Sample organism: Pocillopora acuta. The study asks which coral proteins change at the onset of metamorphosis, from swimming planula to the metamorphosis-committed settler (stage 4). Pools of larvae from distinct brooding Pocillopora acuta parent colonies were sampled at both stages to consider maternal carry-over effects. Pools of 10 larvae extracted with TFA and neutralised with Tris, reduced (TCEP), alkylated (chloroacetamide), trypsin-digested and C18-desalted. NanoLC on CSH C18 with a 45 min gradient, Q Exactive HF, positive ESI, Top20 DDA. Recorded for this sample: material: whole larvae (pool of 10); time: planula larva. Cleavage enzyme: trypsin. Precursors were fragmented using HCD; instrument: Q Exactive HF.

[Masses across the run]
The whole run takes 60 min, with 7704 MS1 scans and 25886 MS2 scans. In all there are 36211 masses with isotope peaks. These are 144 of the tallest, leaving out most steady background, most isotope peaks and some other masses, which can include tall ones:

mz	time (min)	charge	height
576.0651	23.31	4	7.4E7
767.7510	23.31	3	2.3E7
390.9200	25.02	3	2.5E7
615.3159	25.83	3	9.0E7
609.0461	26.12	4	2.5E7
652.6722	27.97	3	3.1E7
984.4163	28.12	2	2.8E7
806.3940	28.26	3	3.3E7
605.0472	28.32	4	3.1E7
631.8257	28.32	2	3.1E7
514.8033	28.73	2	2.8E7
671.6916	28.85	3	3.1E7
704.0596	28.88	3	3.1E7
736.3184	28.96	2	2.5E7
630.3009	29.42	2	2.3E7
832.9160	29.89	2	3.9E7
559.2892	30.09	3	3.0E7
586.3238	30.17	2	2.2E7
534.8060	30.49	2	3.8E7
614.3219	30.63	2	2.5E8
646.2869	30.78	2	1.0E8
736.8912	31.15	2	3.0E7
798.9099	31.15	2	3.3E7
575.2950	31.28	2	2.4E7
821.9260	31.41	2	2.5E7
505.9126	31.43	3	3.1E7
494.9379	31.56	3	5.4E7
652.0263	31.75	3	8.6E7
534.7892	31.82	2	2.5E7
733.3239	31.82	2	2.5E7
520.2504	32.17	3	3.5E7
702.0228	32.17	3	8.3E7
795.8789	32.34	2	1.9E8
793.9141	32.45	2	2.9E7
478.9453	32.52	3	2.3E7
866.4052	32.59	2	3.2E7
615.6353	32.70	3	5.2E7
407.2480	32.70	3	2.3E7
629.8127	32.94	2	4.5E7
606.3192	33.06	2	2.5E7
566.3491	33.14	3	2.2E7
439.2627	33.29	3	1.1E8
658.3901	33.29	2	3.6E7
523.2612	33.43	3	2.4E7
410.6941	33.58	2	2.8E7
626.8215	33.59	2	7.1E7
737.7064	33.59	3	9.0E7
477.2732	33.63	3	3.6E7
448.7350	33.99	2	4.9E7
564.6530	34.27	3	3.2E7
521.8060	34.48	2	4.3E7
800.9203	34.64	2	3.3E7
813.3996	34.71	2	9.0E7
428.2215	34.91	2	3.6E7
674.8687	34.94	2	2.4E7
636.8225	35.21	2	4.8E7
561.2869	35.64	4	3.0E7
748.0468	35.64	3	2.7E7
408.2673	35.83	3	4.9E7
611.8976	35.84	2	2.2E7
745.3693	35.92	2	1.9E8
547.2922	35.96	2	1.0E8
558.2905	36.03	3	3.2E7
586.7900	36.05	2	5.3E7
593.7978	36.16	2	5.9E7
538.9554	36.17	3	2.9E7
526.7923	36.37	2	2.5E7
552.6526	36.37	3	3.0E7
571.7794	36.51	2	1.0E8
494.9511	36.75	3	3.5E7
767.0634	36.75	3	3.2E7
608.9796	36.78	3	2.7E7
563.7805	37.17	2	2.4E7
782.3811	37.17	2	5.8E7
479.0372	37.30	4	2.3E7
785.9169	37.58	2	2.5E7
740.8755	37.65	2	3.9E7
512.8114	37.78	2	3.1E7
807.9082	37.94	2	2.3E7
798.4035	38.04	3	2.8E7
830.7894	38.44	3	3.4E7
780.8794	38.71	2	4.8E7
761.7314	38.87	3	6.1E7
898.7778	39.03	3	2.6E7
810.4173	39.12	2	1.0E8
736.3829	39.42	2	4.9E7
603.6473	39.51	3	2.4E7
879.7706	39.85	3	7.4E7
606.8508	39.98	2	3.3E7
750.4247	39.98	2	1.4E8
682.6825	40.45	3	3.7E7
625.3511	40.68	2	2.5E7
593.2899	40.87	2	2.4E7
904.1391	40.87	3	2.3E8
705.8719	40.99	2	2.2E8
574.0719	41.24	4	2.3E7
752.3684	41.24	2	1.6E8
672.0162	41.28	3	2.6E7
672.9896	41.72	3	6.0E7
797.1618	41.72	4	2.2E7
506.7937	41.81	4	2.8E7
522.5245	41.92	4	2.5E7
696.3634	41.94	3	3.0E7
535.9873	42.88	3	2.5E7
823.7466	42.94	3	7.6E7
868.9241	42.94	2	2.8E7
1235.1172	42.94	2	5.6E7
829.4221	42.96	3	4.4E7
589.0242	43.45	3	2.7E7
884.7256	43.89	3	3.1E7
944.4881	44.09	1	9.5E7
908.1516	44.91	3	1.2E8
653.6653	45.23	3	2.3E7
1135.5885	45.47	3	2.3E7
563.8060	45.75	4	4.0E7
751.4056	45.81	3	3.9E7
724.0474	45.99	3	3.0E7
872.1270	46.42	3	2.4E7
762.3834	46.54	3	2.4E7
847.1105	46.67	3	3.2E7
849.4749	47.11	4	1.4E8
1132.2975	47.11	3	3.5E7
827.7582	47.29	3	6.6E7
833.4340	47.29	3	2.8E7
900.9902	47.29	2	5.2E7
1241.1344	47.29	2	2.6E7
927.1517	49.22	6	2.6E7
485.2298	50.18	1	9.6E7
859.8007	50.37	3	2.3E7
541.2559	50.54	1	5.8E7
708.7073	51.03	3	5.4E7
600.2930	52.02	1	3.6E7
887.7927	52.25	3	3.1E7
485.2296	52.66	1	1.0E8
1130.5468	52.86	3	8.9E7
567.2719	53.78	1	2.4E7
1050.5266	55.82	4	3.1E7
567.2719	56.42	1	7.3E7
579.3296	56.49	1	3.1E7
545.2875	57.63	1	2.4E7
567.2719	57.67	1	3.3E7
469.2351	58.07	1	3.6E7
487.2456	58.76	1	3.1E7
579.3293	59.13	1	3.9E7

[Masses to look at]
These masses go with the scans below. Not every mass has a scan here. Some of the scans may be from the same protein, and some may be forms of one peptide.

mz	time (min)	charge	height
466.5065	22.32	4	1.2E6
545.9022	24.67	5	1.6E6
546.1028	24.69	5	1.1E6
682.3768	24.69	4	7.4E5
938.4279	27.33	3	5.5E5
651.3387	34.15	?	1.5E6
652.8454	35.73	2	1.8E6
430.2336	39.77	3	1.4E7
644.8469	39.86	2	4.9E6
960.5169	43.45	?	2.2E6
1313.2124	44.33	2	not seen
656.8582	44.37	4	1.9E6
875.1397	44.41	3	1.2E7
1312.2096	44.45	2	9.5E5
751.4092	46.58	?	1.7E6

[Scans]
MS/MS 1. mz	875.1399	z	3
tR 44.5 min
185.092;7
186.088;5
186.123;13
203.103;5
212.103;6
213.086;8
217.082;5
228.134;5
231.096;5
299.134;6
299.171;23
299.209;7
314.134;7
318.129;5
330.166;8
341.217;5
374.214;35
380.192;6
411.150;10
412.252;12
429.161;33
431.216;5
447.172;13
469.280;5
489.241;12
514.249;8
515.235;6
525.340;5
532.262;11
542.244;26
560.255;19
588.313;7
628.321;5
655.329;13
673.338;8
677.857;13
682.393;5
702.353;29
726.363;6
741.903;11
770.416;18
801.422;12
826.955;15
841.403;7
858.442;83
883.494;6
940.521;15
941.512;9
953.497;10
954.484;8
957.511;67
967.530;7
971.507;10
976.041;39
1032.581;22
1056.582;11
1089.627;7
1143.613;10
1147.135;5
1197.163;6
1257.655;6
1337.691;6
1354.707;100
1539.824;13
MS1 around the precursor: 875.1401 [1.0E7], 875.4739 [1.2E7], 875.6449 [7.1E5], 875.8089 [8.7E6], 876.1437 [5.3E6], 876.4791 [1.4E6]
Best candidate: ETTDLIANLLGKPNSVVGVNVDAGAR
Reliability: 99%
Protein: L-dopachrome isomerase (pdam_00014195, A0A3M6V526, Pocillopora damicornis)
Fragment assignments: 186.088 -> int(AN), 186.123 -> int(GK), 203.103 -> a2, 212.103 -> int(PN), 213.086 -> b2-H2O, 217.082 -> int(TD), 228.134 -> int(NL), 231.096 -> b2, 299.134 -> int(PNS), 299.171 -> int(IAN), 299.209 -> int(LGK), 314.134 -> b3-H2O, 318.129 -> int(TTD), 330.166 -> int(TDL), 341.217 -> int(NLL), 374.214 -> y4, 412.252 -> int(LIAN), 429.161 -> b4-H2O, 431.216 -> int(TTDL), 447.172 -> b4, 489.241 -> y5, 532.262 -> a5, 542.244 -> b5-H2O, 560.255 -> b5, 588.313 -> y6, 655.329 -> b6-H2O, 673.338 -> b6, 677.857 -> y14²⁺, 702.353 -> y7, 726.363 -> b7-H2O, 741.903 -> y15²⁺, 770.416 -> y16²⁺, 801.422 -> y8, 826.955 -> y17²⁺, 858.442 -> y9, 883.494 -> b17²⁺, 940.521 -> y19²⁺, 953.497 -> b9-H2O, 954.484 -> b9-NH3, 957.511 -> y10, 967.530 -> y20-NH3²⁺, 971.507 -> b9, 976.041 -> y20²⁺, 1032.581 -> y21²⁺, 1056.582 -> y11, 1143.613 -> y12, 1197.163 -> y24²⁺, 1257.655 -> y13, 1337.691 -> y14-NH3, 1354.707 -> y14, 1539.824 -> y16

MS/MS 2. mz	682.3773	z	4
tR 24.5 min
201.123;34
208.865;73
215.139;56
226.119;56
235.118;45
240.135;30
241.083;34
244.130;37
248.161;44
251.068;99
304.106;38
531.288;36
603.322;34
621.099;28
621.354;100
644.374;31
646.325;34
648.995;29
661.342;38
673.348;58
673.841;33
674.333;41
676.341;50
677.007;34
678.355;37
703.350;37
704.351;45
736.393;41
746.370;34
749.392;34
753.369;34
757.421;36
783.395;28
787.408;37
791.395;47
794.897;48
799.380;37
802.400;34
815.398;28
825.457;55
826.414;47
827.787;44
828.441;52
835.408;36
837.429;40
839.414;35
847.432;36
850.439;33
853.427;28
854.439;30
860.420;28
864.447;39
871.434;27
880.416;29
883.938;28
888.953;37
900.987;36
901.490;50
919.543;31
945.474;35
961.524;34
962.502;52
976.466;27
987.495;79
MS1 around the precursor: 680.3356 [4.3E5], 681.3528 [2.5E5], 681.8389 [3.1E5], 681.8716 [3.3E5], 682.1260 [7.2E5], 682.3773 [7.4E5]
Best candidate: DKPHVNIGTIGHVDHGKTTLTAAITK via the M+2 peak
Reliability: 70%
Other candidates: none of these [30%]
Protein: Elongation factor Tu (PMEA_00002733, A0AAU9WCM2, Pocillopora meandrina), if the peptide is right
Fragment assignments: 226.119 -> b2-H2O, 244.130 -> b2, 248.161 -> y2, 621.354 -> y12²⁺, 673.348 -> b6-H2O, 674.333 -> b6-NH3, 787.408 -> b7-NH3, 802.400 -> b15-NH3²⁺, 825.457 -> y16²⁺, 827.787 -> y24³⁺, 839.414 -> b16²⁺, 919.543 -> y9, 945.474 -> b9-NH3, 962.502 -> b9

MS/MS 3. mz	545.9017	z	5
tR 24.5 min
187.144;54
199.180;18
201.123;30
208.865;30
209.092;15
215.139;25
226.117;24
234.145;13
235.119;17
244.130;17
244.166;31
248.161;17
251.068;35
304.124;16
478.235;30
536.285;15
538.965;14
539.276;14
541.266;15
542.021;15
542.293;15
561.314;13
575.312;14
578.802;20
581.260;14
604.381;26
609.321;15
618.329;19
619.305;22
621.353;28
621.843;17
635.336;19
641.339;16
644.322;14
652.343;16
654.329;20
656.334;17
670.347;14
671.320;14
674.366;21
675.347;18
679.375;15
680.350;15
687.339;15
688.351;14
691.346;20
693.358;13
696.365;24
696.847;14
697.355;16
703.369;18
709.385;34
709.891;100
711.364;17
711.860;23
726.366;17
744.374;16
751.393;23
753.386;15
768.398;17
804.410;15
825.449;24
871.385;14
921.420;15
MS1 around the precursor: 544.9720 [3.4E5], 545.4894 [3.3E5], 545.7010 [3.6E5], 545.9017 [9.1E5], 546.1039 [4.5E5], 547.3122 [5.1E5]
Best candidate: DKPHVNIGTIGHVDHGKTTLTAAITK via the M+1 peak
Reliability: 45%
Other candidates: none of these [55%]
Protein: Elongation factor Tu (PMEA_00002733, A0AAU9WCM2, Pocillopora meandrina), if the peptide is right
Fragment assignments: 226.117 -> b2-H2O, 244.130 -> b2, 248.161 -> y2, 478.235 -> b4, 542.293 -> precursor-NH3⁵⁺, 621.353 -> y12²⁺, 635.336 -> b12²⁺, 691.346 -> b6, 825.449 -> y16²⁺

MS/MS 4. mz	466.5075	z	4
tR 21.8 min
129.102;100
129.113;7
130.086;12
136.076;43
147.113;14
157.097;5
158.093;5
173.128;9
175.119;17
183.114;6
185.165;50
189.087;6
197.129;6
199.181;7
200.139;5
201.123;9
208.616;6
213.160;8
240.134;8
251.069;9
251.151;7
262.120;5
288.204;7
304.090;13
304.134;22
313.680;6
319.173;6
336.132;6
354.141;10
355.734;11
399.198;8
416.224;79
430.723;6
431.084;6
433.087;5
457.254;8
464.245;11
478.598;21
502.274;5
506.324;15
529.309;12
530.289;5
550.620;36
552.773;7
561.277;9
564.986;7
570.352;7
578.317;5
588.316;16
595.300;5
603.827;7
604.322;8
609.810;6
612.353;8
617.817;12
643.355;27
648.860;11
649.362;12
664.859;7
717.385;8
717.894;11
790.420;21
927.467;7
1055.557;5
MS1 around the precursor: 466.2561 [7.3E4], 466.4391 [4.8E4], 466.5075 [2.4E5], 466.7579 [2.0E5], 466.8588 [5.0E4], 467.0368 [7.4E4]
Best candidate: VISEHLQKHFNIPSGR via the M+1 peak
Reliability: 99%
Protein: L-dopachrome isomerase (pdam_00014195, A0A3M6V526, Pocillopora damicornis)
Fragment assignments: 129.113 -> R immonium, 158.093 -> y1-NH3, 173.128 -> int(IS-CO), 175.119 -> y1, 183.114 -> int(IS-H2O), 185.165 -> a2, 201.123 -> int(IS), 208.616 -> y4²⁺, 213.160 -> b2, 251.151 -> int(HL), 262.120 -> int(FN), 319.173 -> y3, 336.132 -> int(SEH-H2O), 354.141 -> int(SEH), 399.198 -> y4-NH3, 416.224 -> y4, 464.245 -> y8²⁺, 478.598 -> y12³⁺, 529.309 -> y5, 550.620 -> y14³⁺, 588.316 -> y15³⁺, 643.355 -> y6, 648.860 -> y11²⁺, 649.362 -> y11²⁺ isotope, 717.385 -> y12²⁺, 790.420 -> y7, 927.467 -> y8, 1055.557 -> y9

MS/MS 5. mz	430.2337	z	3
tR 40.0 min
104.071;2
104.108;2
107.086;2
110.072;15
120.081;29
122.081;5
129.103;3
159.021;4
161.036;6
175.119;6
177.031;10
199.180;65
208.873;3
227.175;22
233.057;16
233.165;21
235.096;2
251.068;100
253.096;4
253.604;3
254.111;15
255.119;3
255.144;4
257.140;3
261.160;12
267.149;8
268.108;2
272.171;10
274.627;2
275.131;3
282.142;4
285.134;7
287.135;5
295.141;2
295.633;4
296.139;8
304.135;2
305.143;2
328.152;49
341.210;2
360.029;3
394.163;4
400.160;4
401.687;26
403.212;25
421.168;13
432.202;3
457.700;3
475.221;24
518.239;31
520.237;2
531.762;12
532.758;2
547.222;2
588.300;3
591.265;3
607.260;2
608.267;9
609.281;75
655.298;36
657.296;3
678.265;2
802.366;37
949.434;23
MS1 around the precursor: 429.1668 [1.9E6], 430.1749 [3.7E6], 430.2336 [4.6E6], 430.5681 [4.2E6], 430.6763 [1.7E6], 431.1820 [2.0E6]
Best candidate: LLIFFHDMPR
Reliability: 99%
Protein: L-dopachrome isomerase (pdam_00014195, A0A3M6V526, Pocillopora damicornis)
Fragment assignments: 110.072 -> H immonium, 120.081 -> F immonium, 175.119 -> y1, 199.180 -> a2, 227.175 -> b2, 233.165 -> int(IF-CO), 255.144 -> y2-NH3, 257.140 -> int(FH-CO), 261.160 -> int(IF), 272.171 -> y2, 285.134 -> int(FH), 328.152 -> y5²⁺, 400.160 -> int(FHD), 401.687 -> y6²⁺, 403.212 -> y3, 432.202 -> int(FFH), 475.221 -> y7²⁺, 518.239 -> y4, 531.762 -> y8²⁺, 588.300 -> y9²⁺, 655.298 -> y5, 802.366 -> y6, 949.434 -> y7

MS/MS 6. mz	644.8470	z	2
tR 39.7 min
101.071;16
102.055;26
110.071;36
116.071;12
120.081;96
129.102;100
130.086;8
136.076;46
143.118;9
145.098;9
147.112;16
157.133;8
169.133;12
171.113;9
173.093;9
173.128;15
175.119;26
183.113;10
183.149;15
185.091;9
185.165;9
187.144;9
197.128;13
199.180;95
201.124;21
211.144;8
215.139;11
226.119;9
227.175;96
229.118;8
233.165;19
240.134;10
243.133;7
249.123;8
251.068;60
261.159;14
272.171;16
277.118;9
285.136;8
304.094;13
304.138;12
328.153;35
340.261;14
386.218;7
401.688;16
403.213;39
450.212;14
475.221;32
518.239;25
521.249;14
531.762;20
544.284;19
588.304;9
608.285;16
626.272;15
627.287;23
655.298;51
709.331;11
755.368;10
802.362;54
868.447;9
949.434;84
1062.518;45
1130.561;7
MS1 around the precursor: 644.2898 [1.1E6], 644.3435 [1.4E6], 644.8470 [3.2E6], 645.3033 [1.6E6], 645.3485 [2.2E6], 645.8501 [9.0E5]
Same neutral mass as scan 5, in a different charge state and at about the same time. Recurring here: that scan's y5, y5²⁺, y6, y6²⁺, y7, y7²⁺, y8²⁺ and y9²⁺.
Best candidate: LLIFFHDMPR
Reliability: 99%
Protein: L-dopachrome isomerase (pdam_00014195, A0A3M6V526, Pocillopora damicornis)
Fragment assignments: 110.071 -> H immonium, 120.081 -> F immonium, 175.119 -> y1, 199.180 -> a2, 227.175 -> b2, 233.165 -> int(IF-CO), 261.159 -> int(IF), 272.171 -> y2, 285.136 -> int(FH), 328.153 -> y5²⁺, 340.261 -> b3, 401.688 -> y6²⁺, 403.213 -> y3, 475.221 -> y7²⁺, 518.239 -> y4, 531.762 -> y8²⁺, 588.304 -> y9²⁺, 655.298 -> y5, 802.362 -> y6, 949.434 -> y7, 1062.518 -> y8

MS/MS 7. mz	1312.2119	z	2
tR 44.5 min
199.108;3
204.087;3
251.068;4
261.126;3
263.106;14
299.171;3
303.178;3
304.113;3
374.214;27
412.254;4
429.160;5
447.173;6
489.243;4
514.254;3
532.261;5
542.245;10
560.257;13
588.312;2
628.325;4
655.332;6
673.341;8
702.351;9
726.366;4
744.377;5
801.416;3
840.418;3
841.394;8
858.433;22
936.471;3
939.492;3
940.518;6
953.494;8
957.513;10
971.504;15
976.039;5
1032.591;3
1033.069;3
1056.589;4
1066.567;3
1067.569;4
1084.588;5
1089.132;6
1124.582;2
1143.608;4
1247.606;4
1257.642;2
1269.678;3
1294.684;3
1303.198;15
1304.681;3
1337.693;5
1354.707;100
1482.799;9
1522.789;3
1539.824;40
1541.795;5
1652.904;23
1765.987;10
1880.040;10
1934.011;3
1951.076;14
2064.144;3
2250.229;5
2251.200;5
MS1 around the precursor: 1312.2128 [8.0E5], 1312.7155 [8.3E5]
The same neutral mass as scan 1, in a different charge state and at about the same time. Shared peaks include that scan's y11, y12, y13, y14, y16, y19²⁺, y20²⁺ and y21²⁺.
Best candidate: ETTDLIANLLGKPNSVVGVNVDAGAR
Reliability: 99%
Protein: L-dopachrome isomerase (pdam_00014195, A0A3M6V526, Pocillopora damicornis)
Fragment assignments: 299.171 -> int(IAN), 303.178 -> y3, 374.214 -> y4, 412.254 -> int(LIAN), 429.160 -> b4-H2O, 447.173 -> b4, 489.243 -> y5, 532.261 -> a5, 542.245 -> b5-H2O, 560.257 -> b5, 588.312 -> y6, 655.332 -> b6-H2O, 673.341 -> b6, 702.351 -> y7, 726.366 -> b7-H2O, 744.377 -> b7, 801.416 -> y8, 840.418 -> b8-H2O, 841.394 -> b8-NH3, 858.433 -> b8, 939.492 -> y10-H2O, 940.518 -> y19²⁺, 953.494 -> b9-H2O, 957.513 -> y10, 971.504 -> b9, 976.039 -> y20²⁺, 1032.591 -> y21²⁺, 1056.589 -> y11, 1066.567 -> b10-H2O, 1067.569 -> b10-NH3, 1084.588 -> b10, 1089.132 -> y22²⁺, 1124.582 -> b11-NH3, 1143.608 -> y12, 1257.642 -> y13, 1303.198 -> precursor-H2O²⁺, 1337.693 -> y14-NH3, 1354.707 -> y14, 1482.799 -> y15, 1522.789 -> y16-NH3, 1539.824 -> y16, 1652.904 -> y17, 1765.987 -> b17, 1880.040 -> y19, 1951.076 -> y20, 2064.144 -> y21, 2250.229 -> b22

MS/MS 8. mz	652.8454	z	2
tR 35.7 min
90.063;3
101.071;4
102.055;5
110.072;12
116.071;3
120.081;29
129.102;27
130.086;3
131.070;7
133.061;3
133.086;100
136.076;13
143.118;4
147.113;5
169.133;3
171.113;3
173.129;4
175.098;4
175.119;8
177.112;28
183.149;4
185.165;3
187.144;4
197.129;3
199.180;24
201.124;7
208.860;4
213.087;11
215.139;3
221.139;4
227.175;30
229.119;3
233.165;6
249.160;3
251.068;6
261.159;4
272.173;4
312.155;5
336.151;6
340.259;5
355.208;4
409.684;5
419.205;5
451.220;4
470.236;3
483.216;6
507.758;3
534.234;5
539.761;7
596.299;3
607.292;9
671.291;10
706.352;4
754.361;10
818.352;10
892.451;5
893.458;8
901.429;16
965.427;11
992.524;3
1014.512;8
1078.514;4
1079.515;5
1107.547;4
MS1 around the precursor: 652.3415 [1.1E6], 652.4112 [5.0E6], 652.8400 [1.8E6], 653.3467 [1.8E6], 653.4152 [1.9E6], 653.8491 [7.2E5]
Relative to scan 6, the neutral mass is about 16.00 Da heavier. Recurring here: scan 6's b2, b3, y1 and y2. Shifted by that mass, divided by the ion's charge: scan 6's y3 to 419.205, y4 to 534.234, y5 to 671.291, y5²⁺ to 336.151, y6 to 818.352.
Best candidate: LLIFFHDM[Oxidation]PR
Reliability: 99%
Protein: L-dopachrome isomerase (pdam_00014195, A0A3M6V526, Pocillopora damicornis)
Fragment assignments: 110.072 -> H immonium, 120.081 -> F immonium, 175.119 -> y1, 199.180 -> a2, 227.175 -> b2, 272.173 -> y2, 336.151 -> y5²⁺, 340.259 -> b3, 355.208 -> y3-CH4SO, 409.684 -> y6²⁺, 419.205 -> y3, 451.220 -> y7-CH4SO²⁺, 470.236 -> y4-CH4SO, 483.216 -> y7²⁺, 507.758 -> y8-CH4SO²⁺, 534.234 -> y4, 539.761 -> y8²⁺, 596.299 -> y9²⁺, 607.292 -> y5-CH4SO, 671.291 -> y5, 754.361 -> y6-CH4SO, 818.352 -> y6, 901.429 -> y7-CH4SO, 965.427 -> y7, 1014.512 -> y8-CH4SO, 1078.514 -> y8, 1079.515 -> y8 isotope

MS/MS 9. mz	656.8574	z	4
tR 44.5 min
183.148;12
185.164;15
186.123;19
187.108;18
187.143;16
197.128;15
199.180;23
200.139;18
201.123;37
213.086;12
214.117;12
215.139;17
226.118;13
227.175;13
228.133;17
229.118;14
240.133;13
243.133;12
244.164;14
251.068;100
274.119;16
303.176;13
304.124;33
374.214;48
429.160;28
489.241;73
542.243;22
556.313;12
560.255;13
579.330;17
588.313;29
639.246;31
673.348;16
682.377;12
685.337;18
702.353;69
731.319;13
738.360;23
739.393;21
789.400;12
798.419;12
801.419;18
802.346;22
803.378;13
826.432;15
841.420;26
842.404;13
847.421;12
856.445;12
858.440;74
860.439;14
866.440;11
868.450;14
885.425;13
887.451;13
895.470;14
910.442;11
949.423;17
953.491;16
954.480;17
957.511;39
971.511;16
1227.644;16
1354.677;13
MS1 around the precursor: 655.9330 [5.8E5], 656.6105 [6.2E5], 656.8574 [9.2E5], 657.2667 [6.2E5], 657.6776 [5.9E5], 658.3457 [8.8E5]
Best candidate: ETTDLIANLLGKPNSVVGVNVDAGAR via the M+1 peak
Reliability: 85%
Other candidates: none of these [15%]
Protein: L-dopachrome isomerase (pdam_00014195, A0A3M6V526, Pocillopora damicornis)
Fragment assignments: 213.086 -> b2-H2O, 303.176 -> y3, 374.214 -> y4, 429.160 -> b4-H2O, 489.241 -> y5, 542.243 -> b5-H2O, 560.255 -> b5, 588.313 -> y6, 673.348 -> b6, 685.337 -> y7-NH3, 702.353 -> y7, 801.419 -> y8, 841.420 -> y9-NH3, 858.440 -> y9, 953.491 -> b9-H2O, 954.480 -> b9-NH3, 957.511 -> y10, 971.511 -> b9

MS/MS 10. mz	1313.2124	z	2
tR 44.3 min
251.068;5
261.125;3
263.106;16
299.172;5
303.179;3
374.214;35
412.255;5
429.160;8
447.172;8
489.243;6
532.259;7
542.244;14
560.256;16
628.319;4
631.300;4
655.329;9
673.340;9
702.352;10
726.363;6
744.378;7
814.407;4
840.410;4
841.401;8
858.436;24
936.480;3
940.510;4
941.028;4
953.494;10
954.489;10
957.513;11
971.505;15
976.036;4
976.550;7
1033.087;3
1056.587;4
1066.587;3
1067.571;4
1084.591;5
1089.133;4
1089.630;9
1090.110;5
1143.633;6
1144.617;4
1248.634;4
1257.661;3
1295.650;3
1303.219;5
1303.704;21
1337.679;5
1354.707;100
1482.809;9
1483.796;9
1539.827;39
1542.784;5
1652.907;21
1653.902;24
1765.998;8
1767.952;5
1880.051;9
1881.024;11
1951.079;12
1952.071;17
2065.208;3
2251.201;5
Best candidate: ETTDLIANLLGKPNSVVGVNVDAGAR via the M+2 peak
Reliability: 99%
Protein: L-dopachrome isomerase (pdam_00014195, A0A3M6V526, Pocillopora damicornis)
Fragment assignments: 299.172 -> int(IAN), 303.179 -> y3, 374.214 -> y4, 412.255 -> int(LIAN), 429.160 -> b4-H2O, 447.172 -> b4, 489.243 -> y5, 532.259 -> a5, 542.244 -> b5-H2O, 560.256 -> b5, 655.329 -> b6-H2O, 673.340 -> b6, 702.352 -> y7, 726.363 -> b7-H2O, 744.378 -> b7, 840.410 -> b8-H2O, 841.401 -> b8-NH3, 858.436 -> b8, 940.510 -> y19²⁺, 953.494 -> b9-H2O, 954.489 -> b9-NH3, 957.513 -> y10, 971.505 -> b9, 976.036 -> y20²⁺, 1056.587 -> y11, 1066.587 -> b10-H2O, 1067.571 -> b10-NH3, 1084.591 -> b10, 1089.133 -> y22²⁺, 1089.630 -> y22²⁺ isotope, 1143.633 -> y12, 1257.661 -> y13, 1303.219 -> precursor-H2O²⁺, 1303.704 -> precursor-NH3²⁺, 1337.679 -> y14-NH3, 1354.707 -> y14, 1482.809 -> y15, 1539.827 -> y16, 1652.907 -> y17, 1653.902 -> y17 isotope, 1765.998 -> b17, 1880.051 -> y19, 1951.079 -> y20, 1952.071 -> y20 isotope

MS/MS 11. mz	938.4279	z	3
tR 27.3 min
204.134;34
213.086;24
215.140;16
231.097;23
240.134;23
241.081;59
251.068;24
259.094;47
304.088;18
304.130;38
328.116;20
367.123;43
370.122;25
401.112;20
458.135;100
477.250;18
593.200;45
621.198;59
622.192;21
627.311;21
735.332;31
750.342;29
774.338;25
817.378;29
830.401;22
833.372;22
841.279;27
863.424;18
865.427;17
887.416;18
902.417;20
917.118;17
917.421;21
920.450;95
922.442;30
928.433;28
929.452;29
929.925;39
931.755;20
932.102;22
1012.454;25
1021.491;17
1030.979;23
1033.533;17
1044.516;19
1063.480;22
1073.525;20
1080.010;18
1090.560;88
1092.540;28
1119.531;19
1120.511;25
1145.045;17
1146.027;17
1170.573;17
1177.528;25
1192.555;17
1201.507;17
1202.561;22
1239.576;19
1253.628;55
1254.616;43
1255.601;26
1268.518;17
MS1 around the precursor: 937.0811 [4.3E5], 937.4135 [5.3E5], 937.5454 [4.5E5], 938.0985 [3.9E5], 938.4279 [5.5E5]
Best candidate: ESELDLTYSDRYTN[Deamidated]VKM[Oxidation]PDAYER via the M+1 peak
Reliability: 45%
Other candidates: ESELDLTYSDRYTNVKM[Oxidation]PDAYER via the M+2 peak [5%]; none of these [50%]
Protein: Glucose-6-phosphate 1-dehydrogenase (pdam_00019648, A0A3M6T5M4, Pocillopora damicornis), if the peptide is right
Fragment assignments (best match): 328.116 -> b3-H2O, 750.342 -> y6, 830.401 -> y13²⁺, 932.102 -> precursor-H2O³⁺, 1063.480 -> y17²⁺, 1177.528 -> y19²⁺, 1239.576 -> y10

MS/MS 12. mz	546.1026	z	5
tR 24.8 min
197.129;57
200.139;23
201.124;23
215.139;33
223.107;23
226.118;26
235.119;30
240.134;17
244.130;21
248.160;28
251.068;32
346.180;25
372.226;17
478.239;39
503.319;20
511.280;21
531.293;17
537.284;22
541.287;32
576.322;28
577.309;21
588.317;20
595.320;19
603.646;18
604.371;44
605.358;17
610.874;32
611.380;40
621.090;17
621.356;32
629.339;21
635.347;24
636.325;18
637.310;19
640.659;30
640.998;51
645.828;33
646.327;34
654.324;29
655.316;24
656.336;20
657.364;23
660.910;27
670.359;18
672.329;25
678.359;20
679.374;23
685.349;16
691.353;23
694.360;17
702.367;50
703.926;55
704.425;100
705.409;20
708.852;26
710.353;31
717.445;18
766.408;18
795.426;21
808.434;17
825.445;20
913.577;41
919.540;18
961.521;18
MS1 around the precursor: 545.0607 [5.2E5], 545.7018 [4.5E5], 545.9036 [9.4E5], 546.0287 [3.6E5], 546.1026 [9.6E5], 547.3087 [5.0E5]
Best candidate: DKPHVNIGTIGHVDHGKTTLTAAITK via the M+2 peak
Reliability: 99%
Protein: Elongation factor Tu (PMEA_00002733, A0AAU9WCM2, Pocillopora meandrina)
Fragment assignments: 226.118 -> b2-H2O, 244.130 -> b2, 248.160 -> y2, 346.180 -> b6²⁺, 478.239 -> b4, 503.319 -> y5, 577.309 -> b5, 604.371 -> y6, 621.356 -> y12²⁺, 635.347 -> b12²⁺, 636.325 -> b18³⁺, 670.359 -> y13-NH3²⁺, 691.353 -> b6, 717.445 -> y7, 795.426 -> y23³⁺, 825.445 -> y16²⁺, 919.540 -> y9

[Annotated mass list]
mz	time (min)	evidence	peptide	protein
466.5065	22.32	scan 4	VISEHLQKHFNIPSGR via the M+1 peak	L-dopachrome isomerase (A0A3M6V526)
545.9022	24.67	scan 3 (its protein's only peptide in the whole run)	DKPHVNIGTIGHVDHGKTTLTAAITK via the M+1 peak (only a guess)	Elongation factor Tu (A0AAU9WCM2), if the peptide is right (rests on one peptide)
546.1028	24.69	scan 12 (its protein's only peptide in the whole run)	DKPHVNIGTIGHVDHGKTTLTAAITK via the M+2 peak	Elongation factor Tu (A0AAU9WCM2) (rests on one peptide)
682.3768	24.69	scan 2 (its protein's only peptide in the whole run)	DKPHVNIGTIGHVDHGKTTLTAAITK via the M+2 peak (uncertain)	Elongation factor Tu (A0AAU9WCM2), if the peptide is right (rests on one peptide)
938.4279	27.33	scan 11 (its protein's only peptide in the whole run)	ESELDLTYSDRYTN[Deamidated]VKM[Oxidation]PDAYER via the M+1 peak (only a guess)	Glucose-6-phosphate 1-dehydrogenase (A0A3M6T5M4), if the peptide is right (rests on one peptide)
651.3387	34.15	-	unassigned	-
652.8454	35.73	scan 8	LLIFFHDM[Oxidation]PR	L-dopachrome isomerase (A0A3M6V526)
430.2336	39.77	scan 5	LLIFFHDMPR	L-dopachrome isomerase (A0A3M6V526)
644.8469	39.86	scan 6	LLIFFHDMPR	L-dopachrome isomerase (A0A3M6V526)
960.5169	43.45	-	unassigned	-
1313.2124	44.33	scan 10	ETTDLIANLLGKPNSVVGVNVDAGAR via the M+2 peak	L-dopachrome isomerase (A0A3M6V526)
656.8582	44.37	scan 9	ETTDLIANLLGKPNSVVGVNVDAGAR via the M+1 peak	L-dopachrome isomerase (A0A3M6V526)
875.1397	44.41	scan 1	ETTDLIANLLGKPNSVVGVNVDAGAR	L-dopachrome isomerase (A0A3M6V526)
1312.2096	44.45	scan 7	ETTDLIANLLGKPNSVVGVNVDAGAR	L-dopachrome isomerase (A0A3M6V526)
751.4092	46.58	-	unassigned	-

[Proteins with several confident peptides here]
- Scans 1, 4, 5, 6, 7, 8, 9 and 10: 3 peptides of L-dopachrome isomerase (pdam_00014195, A0A3M6V526, Pocillopora damicornis). These scans cover residues 20-45 and 77-102 of its 114 residues.